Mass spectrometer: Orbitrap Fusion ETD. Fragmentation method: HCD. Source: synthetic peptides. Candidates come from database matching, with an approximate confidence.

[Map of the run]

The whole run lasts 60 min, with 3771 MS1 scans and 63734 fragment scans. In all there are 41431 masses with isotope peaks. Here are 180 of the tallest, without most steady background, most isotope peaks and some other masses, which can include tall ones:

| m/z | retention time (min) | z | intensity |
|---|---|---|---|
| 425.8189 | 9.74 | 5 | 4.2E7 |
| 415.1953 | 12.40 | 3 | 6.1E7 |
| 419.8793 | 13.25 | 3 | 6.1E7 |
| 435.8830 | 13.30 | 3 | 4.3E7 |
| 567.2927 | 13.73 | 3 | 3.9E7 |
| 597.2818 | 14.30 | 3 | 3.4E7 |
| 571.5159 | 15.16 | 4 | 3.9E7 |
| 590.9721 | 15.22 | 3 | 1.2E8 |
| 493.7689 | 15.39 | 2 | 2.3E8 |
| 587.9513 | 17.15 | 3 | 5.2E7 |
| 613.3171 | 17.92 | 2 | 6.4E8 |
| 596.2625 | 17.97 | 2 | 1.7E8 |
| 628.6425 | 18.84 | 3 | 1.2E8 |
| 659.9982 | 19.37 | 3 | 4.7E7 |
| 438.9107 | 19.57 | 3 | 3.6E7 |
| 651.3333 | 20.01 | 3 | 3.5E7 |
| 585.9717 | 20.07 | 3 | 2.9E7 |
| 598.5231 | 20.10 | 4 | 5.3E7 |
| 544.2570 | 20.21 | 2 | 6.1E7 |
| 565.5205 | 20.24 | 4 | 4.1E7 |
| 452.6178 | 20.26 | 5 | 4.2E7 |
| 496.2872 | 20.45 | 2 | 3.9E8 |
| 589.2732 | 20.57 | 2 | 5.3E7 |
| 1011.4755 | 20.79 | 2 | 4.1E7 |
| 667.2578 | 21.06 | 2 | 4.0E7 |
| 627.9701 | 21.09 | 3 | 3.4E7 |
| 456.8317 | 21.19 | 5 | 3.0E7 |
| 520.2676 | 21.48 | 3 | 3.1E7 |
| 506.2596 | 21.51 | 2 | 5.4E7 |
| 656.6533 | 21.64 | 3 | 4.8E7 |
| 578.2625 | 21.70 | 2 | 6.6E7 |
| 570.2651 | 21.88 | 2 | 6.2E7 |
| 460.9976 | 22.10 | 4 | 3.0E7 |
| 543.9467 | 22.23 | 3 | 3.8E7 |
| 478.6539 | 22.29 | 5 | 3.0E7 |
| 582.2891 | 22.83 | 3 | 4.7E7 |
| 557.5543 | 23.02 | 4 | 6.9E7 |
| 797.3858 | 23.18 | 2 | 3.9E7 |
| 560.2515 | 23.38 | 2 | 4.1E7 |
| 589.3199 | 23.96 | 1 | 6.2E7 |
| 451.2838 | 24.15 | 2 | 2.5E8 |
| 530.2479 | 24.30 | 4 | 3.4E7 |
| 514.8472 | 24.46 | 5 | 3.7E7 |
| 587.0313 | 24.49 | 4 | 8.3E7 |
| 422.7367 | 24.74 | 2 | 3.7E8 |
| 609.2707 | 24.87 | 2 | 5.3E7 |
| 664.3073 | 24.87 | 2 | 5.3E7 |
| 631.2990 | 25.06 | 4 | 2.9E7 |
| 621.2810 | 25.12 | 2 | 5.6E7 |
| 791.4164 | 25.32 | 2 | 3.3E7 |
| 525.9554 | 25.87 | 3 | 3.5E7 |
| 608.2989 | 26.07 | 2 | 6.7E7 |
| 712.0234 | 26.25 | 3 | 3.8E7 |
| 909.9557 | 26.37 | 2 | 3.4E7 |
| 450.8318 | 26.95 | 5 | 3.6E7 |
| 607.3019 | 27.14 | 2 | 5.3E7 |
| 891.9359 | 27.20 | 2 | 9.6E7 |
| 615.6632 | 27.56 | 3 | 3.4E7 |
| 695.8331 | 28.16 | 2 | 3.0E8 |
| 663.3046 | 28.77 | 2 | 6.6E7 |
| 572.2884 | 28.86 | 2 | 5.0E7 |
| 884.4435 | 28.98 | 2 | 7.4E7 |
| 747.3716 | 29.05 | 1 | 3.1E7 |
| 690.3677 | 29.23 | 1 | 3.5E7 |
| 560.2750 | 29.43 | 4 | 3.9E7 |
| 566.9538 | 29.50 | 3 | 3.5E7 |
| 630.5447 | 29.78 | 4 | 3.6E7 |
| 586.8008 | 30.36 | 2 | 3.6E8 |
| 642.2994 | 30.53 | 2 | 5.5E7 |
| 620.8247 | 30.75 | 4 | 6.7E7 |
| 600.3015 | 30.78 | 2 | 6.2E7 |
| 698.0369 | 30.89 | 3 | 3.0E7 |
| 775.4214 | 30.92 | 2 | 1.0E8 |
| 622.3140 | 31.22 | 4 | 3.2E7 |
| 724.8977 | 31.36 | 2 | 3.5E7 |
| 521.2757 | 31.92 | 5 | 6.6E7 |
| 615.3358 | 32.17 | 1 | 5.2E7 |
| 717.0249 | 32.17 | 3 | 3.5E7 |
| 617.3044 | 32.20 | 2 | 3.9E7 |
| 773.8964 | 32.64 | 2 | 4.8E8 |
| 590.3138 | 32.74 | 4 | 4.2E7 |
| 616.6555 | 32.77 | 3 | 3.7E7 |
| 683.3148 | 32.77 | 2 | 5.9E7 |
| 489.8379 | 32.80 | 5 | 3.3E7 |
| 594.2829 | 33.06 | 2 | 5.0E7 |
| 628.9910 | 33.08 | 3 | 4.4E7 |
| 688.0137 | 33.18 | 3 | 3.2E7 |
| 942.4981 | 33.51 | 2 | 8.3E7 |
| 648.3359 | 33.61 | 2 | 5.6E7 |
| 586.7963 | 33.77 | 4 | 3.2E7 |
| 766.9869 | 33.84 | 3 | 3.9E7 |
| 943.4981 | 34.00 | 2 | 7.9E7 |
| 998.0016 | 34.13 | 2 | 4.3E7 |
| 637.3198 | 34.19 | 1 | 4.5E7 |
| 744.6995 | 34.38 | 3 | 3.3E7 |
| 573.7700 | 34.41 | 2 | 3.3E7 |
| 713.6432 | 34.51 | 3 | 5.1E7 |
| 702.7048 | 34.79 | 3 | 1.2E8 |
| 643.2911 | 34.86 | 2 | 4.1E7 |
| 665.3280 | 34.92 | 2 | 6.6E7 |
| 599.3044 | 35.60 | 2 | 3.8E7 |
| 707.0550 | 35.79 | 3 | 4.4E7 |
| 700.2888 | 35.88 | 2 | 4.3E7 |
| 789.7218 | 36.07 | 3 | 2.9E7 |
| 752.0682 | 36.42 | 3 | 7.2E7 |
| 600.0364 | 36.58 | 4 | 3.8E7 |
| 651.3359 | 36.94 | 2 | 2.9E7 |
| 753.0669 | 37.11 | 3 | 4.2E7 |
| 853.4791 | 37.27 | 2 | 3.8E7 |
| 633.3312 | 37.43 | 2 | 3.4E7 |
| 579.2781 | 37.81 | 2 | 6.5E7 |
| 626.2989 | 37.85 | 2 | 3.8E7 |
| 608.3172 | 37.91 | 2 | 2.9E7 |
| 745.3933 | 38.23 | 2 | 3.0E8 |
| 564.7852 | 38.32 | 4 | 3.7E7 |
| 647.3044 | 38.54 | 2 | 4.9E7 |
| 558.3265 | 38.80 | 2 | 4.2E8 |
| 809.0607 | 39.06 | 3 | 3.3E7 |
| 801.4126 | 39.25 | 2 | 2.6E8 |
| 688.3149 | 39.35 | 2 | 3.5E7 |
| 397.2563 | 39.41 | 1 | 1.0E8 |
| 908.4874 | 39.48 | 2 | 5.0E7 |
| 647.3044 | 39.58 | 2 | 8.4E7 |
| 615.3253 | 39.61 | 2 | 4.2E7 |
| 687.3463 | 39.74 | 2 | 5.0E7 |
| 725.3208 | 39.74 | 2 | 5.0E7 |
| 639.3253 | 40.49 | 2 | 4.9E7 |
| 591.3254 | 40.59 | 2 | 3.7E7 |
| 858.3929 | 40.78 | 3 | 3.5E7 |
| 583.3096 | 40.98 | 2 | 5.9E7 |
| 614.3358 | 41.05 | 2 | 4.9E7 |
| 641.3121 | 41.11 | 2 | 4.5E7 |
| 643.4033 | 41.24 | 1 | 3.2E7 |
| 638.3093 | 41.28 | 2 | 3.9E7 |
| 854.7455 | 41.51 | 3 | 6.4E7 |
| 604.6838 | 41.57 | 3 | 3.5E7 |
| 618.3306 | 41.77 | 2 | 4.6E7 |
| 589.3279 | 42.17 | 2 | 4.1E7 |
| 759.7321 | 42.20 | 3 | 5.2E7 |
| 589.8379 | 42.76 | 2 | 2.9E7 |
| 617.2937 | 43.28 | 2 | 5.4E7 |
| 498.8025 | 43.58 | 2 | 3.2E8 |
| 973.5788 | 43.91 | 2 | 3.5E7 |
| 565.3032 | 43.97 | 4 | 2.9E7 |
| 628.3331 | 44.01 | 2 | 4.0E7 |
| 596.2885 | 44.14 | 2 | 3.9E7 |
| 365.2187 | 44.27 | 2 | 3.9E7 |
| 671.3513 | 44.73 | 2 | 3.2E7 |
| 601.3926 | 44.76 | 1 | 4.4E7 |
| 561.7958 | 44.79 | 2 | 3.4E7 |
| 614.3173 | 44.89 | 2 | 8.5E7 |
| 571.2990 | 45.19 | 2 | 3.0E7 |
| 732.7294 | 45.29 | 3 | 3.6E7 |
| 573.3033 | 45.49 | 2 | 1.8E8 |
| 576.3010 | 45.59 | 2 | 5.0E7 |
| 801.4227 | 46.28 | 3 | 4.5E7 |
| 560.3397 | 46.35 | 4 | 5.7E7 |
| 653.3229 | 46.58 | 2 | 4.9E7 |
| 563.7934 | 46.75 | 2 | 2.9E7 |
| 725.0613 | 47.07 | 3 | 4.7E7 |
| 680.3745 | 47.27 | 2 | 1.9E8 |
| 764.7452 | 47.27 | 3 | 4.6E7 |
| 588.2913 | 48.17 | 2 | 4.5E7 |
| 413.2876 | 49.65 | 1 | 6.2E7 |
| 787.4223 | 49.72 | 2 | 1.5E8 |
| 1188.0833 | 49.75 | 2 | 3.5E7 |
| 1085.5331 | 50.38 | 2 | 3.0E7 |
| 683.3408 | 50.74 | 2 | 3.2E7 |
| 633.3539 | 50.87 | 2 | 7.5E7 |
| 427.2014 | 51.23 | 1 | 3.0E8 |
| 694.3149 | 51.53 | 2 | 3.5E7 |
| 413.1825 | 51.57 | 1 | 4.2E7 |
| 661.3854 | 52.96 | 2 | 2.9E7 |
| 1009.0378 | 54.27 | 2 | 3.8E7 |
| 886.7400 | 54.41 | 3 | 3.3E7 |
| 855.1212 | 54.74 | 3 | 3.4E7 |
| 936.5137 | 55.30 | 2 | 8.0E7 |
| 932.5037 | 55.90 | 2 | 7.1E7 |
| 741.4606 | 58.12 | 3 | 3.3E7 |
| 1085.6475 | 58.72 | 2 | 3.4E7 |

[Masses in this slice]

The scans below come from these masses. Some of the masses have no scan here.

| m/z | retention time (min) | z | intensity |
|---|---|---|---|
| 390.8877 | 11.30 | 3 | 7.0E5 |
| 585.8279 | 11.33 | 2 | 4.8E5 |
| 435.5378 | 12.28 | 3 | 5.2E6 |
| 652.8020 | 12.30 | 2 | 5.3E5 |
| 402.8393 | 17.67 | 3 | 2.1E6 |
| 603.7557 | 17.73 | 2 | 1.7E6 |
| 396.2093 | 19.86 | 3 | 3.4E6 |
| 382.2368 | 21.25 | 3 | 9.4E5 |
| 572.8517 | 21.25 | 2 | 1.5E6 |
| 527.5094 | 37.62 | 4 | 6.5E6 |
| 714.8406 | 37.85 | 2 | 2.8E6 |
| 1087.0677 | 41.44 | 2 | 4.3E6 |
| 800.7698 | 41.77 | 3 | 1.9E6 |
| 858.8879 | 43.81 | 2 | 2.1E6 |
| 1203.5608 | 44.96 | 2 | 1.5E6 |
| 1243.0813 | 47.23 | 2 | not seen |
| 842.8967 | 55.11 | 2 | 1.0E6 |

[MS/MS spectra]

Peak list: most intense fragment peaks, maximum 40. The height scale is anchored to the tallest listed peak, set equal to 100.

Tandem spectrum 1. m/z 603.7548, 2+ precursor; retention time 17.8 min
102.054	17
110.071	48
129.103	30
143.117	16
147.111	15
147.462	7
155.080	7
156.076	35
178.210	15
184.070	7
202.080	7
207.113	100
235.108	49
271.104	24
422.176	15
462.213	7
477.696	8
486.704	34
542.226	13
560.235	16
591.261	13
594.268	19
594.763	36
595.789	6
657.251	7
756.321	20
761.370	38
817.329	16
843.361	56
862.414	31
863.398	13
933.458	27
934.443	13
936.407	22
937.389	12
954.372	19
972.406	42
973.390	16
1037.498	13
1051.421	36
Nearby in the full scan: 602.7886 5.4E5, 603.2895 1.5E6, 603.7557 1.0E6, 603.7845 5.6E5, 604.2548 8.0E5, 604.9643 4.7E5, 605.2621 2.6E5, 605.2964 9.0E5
Ranked matches:
#1 SFESVDRDDH: 99%
Ion assignments:
* 102.054 = Imm-E
* 110.071 = Imm-H
* 156.076 = y(1)
* 207.113 = a(2)
* 235.108 = b(2)
* 271.104 = y(2)
* 422.176 = y(7)^2
* 477.696 = y(8)-H2O^2
* 486.704 = y(8)^2
* 542.226 = y(4)
* 560.235 = y(9)^2
* 594.763 = prec-H2O^2
* 657.251 = y(5)
* 756.321 = y(6)
* 843.361 = y(7)
* 936.407 = b(8)
* 954.372 = y(8)-H2O
* 972.406 = y(8)
* 1051.421 = b(9)

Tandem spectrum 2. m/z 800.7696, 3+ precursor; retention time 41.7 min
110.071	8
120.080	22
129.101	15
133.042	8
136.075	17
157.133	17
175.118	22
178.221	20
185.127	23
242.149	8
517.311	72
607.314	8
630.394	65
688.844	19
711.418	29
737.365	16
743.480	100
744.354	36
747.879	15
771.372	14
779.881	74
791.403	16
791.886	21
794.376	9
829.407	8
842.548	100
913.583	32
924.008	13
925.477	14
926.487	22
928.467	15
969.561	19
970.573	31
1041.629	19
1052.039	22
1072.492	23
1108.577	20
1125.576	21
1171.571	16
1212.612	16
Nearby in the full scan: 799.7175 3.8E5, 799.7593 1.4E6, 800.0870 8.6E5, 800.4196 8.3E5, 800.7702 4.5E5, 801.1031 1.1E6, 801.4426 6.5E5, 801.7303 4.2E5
Ranked matches:
#1 ALLQERPSTESM(ox)QAVILGLTAR: 99%
Ion assignments:
* 157.133 = a(2)
* 175.118 = y(1)
* 185.127 = b(2)
* 242.149 = int LQ
* 517.311 = y(5)
* 630.394 = y(6)
* 711.418 = b(6)
* 743.480 = y(7)
* 744.354 = b(13)^2
* 771.372 = b(14)-NH3^2
* 779.881 = b(14)^2
* 829.407 = b(15)^2
* 842.548 = y(8)
* 913.583 = y(9)
* 1041.629 = y(10)
* 1052.039 = y(19)^2
* 1108.577 = y(20)^2
* 1125.576 = b(10)
* 1212.612 = b(11)

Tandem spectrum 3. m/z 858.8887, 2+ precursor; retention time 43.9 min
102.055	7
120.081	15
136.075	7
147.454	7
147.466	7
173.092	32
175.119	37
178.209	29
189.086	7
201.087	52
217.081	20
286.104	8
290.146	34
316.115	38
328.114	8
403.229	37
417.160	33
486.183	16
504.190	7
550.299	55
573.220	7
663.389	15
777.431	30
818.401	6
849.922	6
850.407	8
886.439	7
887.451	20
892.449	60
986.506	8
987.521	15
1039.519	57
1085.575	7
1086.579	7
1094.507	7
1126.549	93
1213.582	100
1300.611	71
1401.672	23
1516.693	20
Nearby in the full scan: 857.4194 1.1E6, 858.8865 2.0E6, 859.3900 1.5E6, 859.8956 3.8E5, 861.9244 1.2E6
Ranked matches:
#1 AEDTSSSFDNLFIDR: 99%
Ion assignments:
* 102.055 = Imm-E
* 120.081 = Imm-F
* 173.092 = a(2)
* 175.119 = y(1)
* 189.086 = int TS
* 201.087 = b(2)
* 217.081 = int DT
* 290.146 = y(2)
* 316.115 = b(3)
* 403.229 = y(3)
* 417.160 = b(4)
* 486.183 = b(5)-H2O
* 504.190 = b(5)
* 550.299 = y(4)
* 573.220 = b(6)-H2O
* 663.389 = y(5)
* 777.431 = y(6)
* 892.449 = y(7)
* 1039.519 = y(8)
* 1126.549 = y(9)
* 1213.582 = y(10)
* 1300.611 = y(11)
* 1401.672 = y(12)
* 1516.693 = y(13)

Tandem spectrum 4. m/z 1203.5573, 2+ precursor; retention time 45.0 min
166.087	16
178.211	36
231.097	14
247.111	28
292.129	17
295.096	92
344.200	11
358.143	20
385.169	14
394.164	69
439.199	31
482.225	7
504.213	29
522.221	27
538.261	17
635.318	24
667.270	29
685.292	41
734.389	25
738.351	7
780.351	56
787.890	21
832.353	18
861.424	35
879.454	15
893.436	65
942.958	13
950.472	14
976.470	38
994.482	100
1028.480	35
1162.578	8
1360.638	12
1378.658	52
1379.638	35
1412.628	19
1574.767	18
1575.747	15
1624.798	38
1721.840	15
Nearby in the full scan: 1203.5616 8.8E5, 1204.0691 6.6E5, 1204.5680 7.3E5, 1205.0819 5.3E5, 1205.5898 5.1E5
Ranked matches:
#1 DPSETHILTPASEPVFYQVM(ox)E: 90%
Ion assignments:
* 231.097 = y(2)-CH4SO
* 247.111 = int VM(ox)
* 292.129 = int YQ
* 295.096 = y(2)
* 344.200 = int PVF
* 385.169 = int PASE
* 394.164 = y(3)
* 439.199 = int FYQ
* 482.225 = int PASEP
* 504.213 = y(4)-H2O
* 522.221 = y(4)
* 538.261 = int VFYQ
* 635.318 = int PVFYQ
* 667.270 = b(6)
* 685.292 = y(5)
* 734.389 = int PVFYQV
* 738.351 = b(14)^2
* 780.351 = b(7)
* 787.890 = b(15)^2
* 832.353 = y(6)
* 861.424 = b(16)^2
* 893.436 = b(8)
* 942.958 = b(17)^2
* 976.470 = b(9)-H2O
* 994.482 = b(9)
* 1028.480 = y(8)
* 1162.578 = b(11)
* 1360.638 = b(13)-H2O
* 1378.658 = b(13)
* 1412.628 = y(12)
* 1574.767 = b(15)
* 1575.747 = b(15)+i
* 1721.840 = b(16)

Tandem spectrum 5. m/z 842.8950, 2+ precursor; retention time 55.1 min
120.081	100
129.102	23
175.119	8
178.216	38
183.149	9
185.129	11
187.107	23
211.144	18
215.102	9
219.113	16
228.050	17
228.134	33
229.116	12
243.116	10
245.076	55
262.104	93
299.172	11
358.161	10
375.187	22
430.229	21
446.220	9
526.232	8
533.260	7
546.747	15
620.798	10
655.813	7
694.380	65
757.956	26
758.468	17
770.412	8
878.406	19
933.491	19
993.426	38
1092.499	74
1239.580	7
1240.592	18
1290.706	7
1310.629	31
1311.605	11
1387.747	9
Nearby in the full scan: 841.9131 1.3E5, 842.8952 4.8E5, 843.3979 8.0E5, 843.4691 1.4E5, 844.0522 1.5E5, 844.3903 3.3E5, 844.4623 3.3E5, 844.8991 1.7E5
Ranked matches:
#1 DVDKWSFDVFALNE: 99%
Ion assignments:
* 120.081 = Imm-F
* 185.129 = int AL
* 187.107 = a(2)
* 215.102 = b(2)
* 219.113 = int FA
* 228.134 = int LN
* 245.076 = y(2)-NH3
* 262.104 = y(2)
* 299.172 = int ALN
* 358.161 = y(3)-NH3
* 375.187 = y(3)
* 446.220 = y(4)
* 546.747 = b(9)^2
* 655.813 = b(11)^2
* 878.406 = b(7)
* 993.426 = b(8)
* 1092.499 = b(9)
* 1239.580 = b(10)
* 1310.629 = b(11)

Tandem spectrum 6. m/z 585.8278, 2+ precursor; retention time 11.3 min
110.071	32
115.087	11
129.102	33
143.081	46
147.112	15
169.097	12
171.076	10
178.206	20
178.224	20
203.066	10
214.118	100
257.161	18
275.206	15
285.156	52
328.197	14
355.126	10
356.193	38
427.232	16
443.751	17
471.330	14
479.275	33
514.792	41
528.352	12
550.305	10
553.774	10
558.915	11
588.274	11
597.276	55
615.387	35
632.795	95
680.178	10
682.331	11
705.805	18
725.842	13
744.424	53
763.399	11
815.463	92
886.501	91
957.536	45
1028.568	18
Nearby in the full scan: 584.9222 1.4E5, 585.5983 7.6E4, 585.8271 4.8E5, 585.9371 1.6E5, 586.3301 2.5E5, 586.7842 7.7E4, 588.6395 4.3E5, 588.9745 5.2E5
Ranked matches:
#1 GVGAAAIAGIGGEK: 75%
#2 AAAAAAAIGIHPH: 10%
Another sequence also explains some of the peaks.
Ion assignments (first sequence):
* 115.087 = int AA-CO
* 129.102 = a(2)
* 143.081 = int AA
* 147.112 = y(1)
* 214.118 = b(3)
* 257.161 = a(4)
* 285.156 = b(4)
* 328.197 = a(5)
* 356.193 = b(5)
* 427.232 = b(6)
* 443.751 = y(10)^2
* 479.275 = y(11)^2
* 744.424 = y(8)
* 815.463 = y(9)
* 886.501 = y(10)
* 957.536 = y(11)

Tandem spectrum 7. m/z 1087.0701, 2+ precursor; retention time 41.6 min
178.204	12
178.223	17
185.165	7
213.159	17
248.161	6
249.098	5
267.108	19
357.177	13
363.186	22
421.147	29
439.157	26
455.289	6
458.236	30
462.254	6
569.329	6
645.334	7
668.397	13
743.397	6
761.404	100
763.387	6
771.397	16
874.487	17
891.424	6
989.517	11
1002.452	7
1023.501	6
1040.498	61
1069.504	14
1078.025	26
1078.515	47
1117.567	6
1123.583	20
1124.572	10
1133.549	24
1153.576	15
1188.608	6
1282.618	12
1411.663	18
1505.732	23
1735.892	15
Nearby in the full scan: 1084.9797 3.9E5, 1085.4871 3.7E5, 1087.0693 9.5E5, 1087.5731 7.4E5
Ranked matches:
#1 LVLENVTDTAQDIPTTVDTK: 99%
Ion assignments:
* 185.165 = a(2)
* 213.159 = b(2)
* 248.161 = y(2)
* 357.177 = int LEN
* 363.186 = y(3)
* 455.289 = b(4)
* 462.254 = y(4)
* 569.329 = b(5)
* 645.334 = y(12)^2
* 668.397 = b(6)
* 743.397 = y(7)-H2O
* 761.404 = y(7)
* 874.487 = y(8)
* 989.517 = y(9)
* 1117.567 = y(10)
* 1188.608 = y(11)
* 1282.618 = b(12)-NH3
* 1505.732 = y(14)

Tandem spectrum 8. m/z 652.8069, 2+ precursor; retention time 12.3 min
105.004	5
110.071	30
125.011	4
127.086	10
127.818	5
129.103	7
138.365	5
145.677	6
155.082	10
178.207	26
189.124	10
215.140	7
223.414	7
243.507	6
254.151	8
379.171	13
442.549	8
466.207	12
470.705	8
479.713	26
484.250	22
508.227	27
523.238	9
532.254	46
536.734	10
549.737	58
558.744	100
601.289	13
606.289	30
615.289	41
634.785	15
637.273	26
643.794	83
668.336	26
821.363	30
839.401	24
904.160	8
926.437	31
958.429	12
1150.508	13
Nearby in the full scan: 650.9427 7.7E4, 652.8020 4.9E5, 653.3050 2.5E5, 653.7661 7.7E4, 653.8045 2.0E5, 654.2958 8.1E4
Ranked matches:
#1 GPSHSGNPSHGTLG: 90%
Ion assignments:
* 110.071 = Imm-H
* 127.086 = a(2)
* 155.082 = b(2)
* 189.124 = y(2)
* 215.140 = int TL
* 379.171 = b(4)
* 466.207 = b(5)
* 470.705 = b(10)-H2O^2
* 479.713 = b(10)^2
* 484.250 = y(5)
* 508.227 = b(11)^2
* 523.238 = b(6)
* 532.254 = y(11)^2
* 549.737 = b(12)-H2O^2
* 558.744 = b(12)^2
* 606.289 = b(13)-H2O^2
* 615.289 = b(13)^2
* 637.273 = b(7)
* 643.794 = prec-H2O^2
* 668.336 = y(7)
* 821.363 = b(9)
* 839.401 = y(9)
* 926.437 = y(10)
* 958.429 = b(10)
* 1150.508 = y(12)

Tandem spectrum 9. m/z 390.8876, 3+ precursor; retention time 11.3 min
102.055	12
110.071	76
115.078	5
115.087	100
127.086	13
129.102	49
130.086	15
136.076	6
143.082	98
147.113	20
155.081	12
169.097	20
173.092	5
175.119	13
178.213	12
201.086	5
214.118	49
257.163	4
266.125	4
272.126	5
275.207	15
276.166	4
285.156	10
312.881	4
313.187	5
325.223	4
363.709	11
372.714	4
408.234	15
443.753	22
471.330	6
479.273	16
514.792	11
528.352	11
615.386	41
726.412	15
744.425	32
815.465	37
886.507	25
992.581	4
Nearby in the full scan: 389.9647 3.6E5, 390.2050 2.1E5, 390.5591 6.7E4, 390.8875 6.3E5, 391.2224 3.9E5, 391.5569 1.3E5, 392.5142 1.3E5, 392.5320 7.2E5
Ranked matches:
#1 GVGAAAIAGIGGEK: 85%
Ion assignments:
* 102.055 = Imm-E
* 129.102 = a(2)
* 130.086 = y(1)-NH3
* 147.113 = y(1)
* 214.118 = b(3)
* 257.163 = a(4)
* 285.156 = b(4)
* 313.187 = int AIAG
* 363.709 = y(8)-H2O^2
* 372.714 = y(8)^2
* 408.234 = y(9)^2
* 443.753 = y(10)^2
* 479.273 = y(11)^2
* 726.412 = y(8)-H2O
* 744.425 = y(8)
* 815.465 = y(9)
* 886.507 = y(10)

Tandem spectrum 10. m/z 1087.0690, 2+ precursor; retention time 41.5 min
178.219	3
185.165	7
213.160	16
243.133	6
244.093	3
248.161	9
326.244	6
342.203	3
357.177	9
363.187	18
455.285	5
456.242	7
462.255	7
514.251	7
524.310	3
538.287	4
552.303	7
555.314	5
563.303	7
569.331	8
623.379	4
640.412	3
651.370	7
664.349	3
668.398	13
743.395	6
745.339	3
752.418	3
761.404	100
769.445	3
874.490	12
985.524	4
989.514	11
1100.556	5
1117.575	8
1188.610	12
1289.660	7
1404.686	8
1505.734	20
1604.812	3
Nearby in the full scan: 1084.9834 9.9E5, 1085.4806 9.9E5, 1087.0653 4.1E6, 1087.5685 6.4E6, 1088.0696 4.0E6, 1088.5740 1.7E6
Same precursor as scan 7 and at about the same time. Recurring here: scan 7's y(3), y(4), y(7), y(8), y(9), y(10), y(11) and y(14).
Ranked matches:
#1 LVLENVTDTAQDIPTTVDTK: 99%
Ion assignments:
* 185.165 = a(2)
* 213.160 = b(2)
* 243.133 = int LE
* 244.093 = int EN
* 248.161 = y(2)
* 326.244 = b(3)
* 342.203 = int VLE
* 357.177 = int LEN
* 363.187 = y(3)
* 455.285 = b(4)
* 456.242 = int VLEN
* 462.255 = y(4)
* 514.251 = int PTTVD
* 552.303 = b(5)-NH3
* 563.303 = y(5)
* 569.331 = b(5)
* 640.412 = a(6)
* 651.370 = b(6)-NH3
* 664.349 = y(6)
* 668.398 = b(6)
* 743.395 = y(7)-H2O
* 752.418 = b(7)-NH3
* 761.404 = y(7)
* 769.445 = b(7)
* 874.490 = y(8)
* 985.524 = b(9)
* 989.514 = y(9)
* 1100.556 = y(10)-NH3
* 1117.575 = y(10)
* 1188.610 = y(11)
* 1289.660 = y(12)
* 1404.686 = y(13)
* 1505.734 = y(14)
* 1604.812 = y(15)

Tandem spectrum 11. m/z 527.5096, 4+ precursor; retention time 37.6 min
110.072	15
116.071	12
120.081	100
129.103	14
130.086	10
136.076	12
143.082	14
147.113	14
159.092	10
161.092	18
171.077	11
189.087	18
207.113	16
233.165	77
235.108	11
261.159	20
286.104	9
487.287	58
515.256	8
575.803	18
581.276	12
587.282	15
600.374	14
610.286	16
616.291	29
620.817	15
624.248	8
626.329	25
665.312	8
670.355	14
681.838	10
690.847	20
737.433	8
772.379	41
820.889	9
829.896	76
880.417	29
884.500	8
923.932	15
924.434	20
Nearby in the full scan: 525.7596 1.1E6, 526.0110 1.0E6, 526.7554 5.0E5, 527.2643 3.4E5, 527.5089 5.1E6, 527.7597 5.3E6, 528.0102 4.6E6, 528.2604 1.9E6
Ranked matches:
#1 LFSTDYETHEFHLPSGVK: 99%
Ion assignments:
* 110.072 = Imm-H
* 120.081 = Imm-F
* 129.103 = y(1)-H2O
* 130.086 = y(1)-NH3
* 136.076 = Imm-Y
* 147.113 = y(1)
* 161.092 = int ST-CO
* 171.077 = int ST-H2O
* 189.087 = int ST
* 207.113 = int FS-CO
* 233.165 = a(2)
* 235.108 = int FS
* 261.159 = b(2)
* 487.287 = y(5)
* 515.256 = y(13)^3
* 575.803 = y(10)^2
* 587.282 = y(15)^3
* 600.374 = y(6)
* 616.291 = y(16)^3
* 626.329 = y(11)^2
* 665.312 = y(17)^3
* 681.838 = y(12)-H2O^2
* 690.847 = y(12)^2
* 737.433 = y(7)
* 772.379 = y(13)^2
* 820.889 = y(14)-H2O^2
* 829.896 = y(14)^2
* 880.417 = y(15)^2
* 884.500 = y(8)
* 923.932 = y(16)^2
* 924.434 = y(16)^2+i

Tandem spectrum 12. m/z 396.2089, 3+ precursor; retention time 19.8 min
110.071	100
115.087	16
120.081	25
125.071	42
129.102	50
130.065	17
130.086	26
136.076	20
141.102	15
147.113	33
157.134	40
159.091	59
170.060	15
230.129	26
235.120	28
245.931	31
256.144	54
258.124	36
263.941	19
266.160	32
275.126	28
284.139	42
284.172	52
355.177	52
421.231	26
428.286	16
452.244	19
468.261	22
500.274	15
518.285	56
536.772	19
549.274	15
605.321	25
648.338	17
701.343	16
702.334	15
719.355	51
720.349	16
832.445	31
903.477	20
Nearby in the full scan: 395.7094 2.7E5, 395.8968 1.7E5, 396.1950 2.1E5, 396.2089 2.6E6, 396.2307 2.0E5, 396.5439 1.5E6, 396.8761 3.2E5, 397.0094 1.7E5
Ranked matches:
#1 PWALNSPHHK: 99%
Ion assignments:
* 110.071 = Imm-H
* 129.102 = y(1)-H2O
* 130.086 = y(1)-NH3
* 147.113 = y(1)
* 159.091 = Imm-W
* 230.129 = int WA-CO
* 235.120 = int PH
* 256.144 = a(2)
* 258.124 = int WA
* 266.160 = y(2)-H2O
* 275.126 = int HH
* 284.139 = b(2)
* 284.172 = y(2)
* 355.177 = b(3)
* 421.231 = y(3)
* 468.261 = b(4)
* 500.274 = y(4)-H2O
* 518.285 = y(4)
* 536.772 = y(9)-NH3^2
* 605.321 = y(5)
* 701.343 = y(6)-H2O
* 702.334 = y(6)-NH3
* 719.355 = y(6)
* 720.349 = y(6)+i
* 832.445 = y(7)

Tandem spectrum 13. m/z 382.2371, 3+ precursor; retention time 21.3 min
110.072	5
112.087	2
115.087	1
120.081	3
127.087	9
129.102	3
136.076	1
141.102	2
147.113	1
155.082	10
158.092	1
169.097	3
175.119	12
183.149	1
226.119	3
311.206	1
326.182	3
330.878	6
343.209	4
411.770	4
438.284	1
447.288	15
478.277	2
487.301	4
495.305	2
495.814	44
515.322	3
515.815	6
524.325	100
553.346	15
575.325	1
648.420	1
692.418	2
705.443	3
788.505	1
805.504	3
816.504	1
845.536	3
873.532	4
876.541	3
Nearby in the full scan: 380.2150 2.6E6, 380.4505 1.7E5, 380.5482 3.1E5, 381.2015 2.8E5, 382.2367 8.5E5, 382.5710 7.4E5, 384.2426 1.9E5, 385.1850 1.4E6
Ranked matches:
#1 PGPALRPLPAR: 99%
Ion assignments:
* 112.087 = Imm-R-NH3
* 127.087 = a(2)
* 141.102 = int PA-CO
* 155.082 = b(2)
* 158.092 = y(1)-NH3
* 169.097 = int PA
* 175.119 = y(1)
* 226.119 = int GPA
* 326.182 = y(3)-NH3
* 330.878 = y(9)^3
* 343.209 = y(3)
* 411.770 = y(7)^2
* 438.284 = y(4)-H2O
* 447.288 = y(8)^2
* 487.301 = y(9)-NH3^2
* 495.814 = y(9)^2
* 515.815 = y(10)-NH3^2
* 524.325 = y(10)^2
* 553.346 = y(5)
* 575.325 = b(6)-NH3
* 648.420 = int PALRPL
* 692.418 = y(6)-NH3
* 805.504 = y(7)-NH3
* 876.541 = y(8)-NH3

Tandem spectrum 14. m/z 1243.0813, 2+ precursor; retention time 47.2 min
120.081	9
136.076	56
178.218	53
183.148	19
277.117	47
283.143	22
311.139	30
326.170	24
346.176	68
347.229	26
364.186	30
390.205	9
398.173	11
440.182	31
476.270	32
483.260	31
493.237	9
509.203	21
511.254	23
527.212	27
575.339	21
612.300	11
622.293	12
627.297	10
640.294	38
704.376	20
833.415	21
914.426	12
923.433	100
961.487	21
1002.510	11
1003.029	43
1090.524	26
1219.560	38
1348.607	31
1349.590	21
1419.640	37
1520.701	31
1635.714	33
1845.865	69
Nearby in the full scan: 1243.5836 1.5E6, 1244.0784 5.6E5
Ranked matches:
#1 SYFEIPDITAEEEQEEVESLK: 70%
Ion assignments:
* 120.081 = Imm-F
* 136.076 = Imm-Y
* 277.117 = int FE
* 283.143 = int YF-CO
* 311.139 = int YF
* 326.170 = int IPD
* 347.229 = y(3)
* 390.205 = int FEI
* 398.173 = b(3)
* 440.182 = int YFE
* 476.270 = y(4)
* 509.203 = b(4)-H2O
* 527.212 = b(4)
* 575.339 = y(5)
* 612.300 = a(5)
* 622.293 = b(5)-H2O
* 627.297 = int PDITAE
* 640.294 = b(5)
* 704.376 = y(6)
* 833.415 = y(7)
* 914.426 = y(16)-H2O^2
* 923.433 = y(16)^2
* 961.487 = y(8)
* 1090.524 = y(9)
* 1219.560 = y(10)
* 1348.607 = y(11)
* 1349.590 = y(11)+i
* 1419.640 = y(12)
* 1520.701 = y(13)
* 1635.714 = b(14)-NH3
* 1845.865 = y(16)

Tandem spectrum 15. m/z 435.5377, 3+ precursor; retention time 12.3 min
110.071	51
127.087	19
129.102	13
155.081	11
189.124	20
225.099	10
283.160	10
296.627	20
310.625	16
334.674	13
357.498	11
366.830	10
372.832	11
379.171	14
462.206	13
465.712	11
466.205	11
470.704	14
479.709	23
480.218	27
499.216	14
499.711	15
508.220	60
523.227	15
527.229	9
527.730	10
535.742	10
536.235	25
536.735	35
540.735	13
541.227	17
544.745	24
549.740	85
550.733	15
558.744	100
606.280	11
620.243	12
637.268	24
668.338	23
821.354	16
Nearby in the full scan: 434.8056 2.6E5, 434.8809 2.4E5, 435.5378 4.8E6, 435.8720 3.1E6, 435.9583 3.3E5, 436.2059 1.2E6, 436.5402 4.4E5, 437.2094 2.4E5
The same neutral mass as scan 8, at another charge and at about the same time. The peaks in common include that scan's b(6), b(7), b(9), b(10)^2, b(11)^2, b(12)^2, y(2) and y(7).
Ranked matches:
#1 GPSHSGNPSHGTLG: 99%
Ion assignments:
* 110.071 = Imm-H
* 127.087 = a(2)
* 155.081 = b(2)
* 189.124 = y(2)
* 225.099 = int SH
* 310.625 = b(7)-NH3^2
* 334.674 = y(7)^2
* 379.171 = b(4)
* 466.205 = b(5)
* 470.704 = b(10)-H2O^2
* 479.709 = b(10)^2
* 480.218 = int PSHGT
* 499.216 = b(11)-H2O^2
* 499.711 = b(11)-NH3^2
* 508.220 = b(11)^2
* 523.227 = b(6)
* 549.740 = b(12)-H2O^2
* 558.744 = b(12)^2
* 606.280 = b(13)-H2O^2
* 620.243 = b(7)-NH3
* 637.268 = b(7)
* 668.338 = y(7)
* 821.354 = b(9)

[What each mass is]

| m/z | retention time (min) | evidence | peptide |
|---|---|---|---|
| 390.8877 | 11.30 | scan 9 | GVGAAAIAGIGGEK |
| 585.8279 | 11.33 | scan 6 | GVGAAAIAGIGGEK (uncertain) |
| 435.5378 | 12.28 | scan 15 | GPSHSGNPSHGTLG |
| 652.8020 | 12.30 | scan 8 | GPSHSGNPSHGTLG |
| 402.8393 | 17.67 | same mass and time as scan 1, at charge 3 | SFESVDRDDH |
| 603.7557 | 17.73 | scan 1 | SFESVDRDDH |
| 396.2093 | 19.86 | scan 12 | PWALNSPHHK |
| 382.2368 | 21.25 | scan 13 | PGPALRPLPAR |
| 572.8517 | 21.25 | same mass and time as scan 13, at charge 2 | PGPALRPLPAR |
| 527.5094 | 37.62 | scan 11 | LFSTDYETHEFHLPSGVK |
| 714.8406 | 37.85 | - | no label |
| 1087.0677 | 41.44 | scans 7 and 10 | LVLENVTDTAQDIPTTVDTK |
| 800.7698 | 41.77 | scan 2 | ALLQERPSTESM(ox)QAVILGLTAR |
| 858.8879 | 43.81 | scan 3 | AEDTSSSFDNLFIDR |
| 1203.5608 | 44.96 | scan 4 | DPSETHILTPASEPVFYQVM(ox)E |
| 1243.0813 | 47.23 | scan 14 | SYFEIPDITAEEEQEEVESLK (uncertain) |
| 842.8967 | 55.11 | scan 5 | DVDKWSFDVFALNE |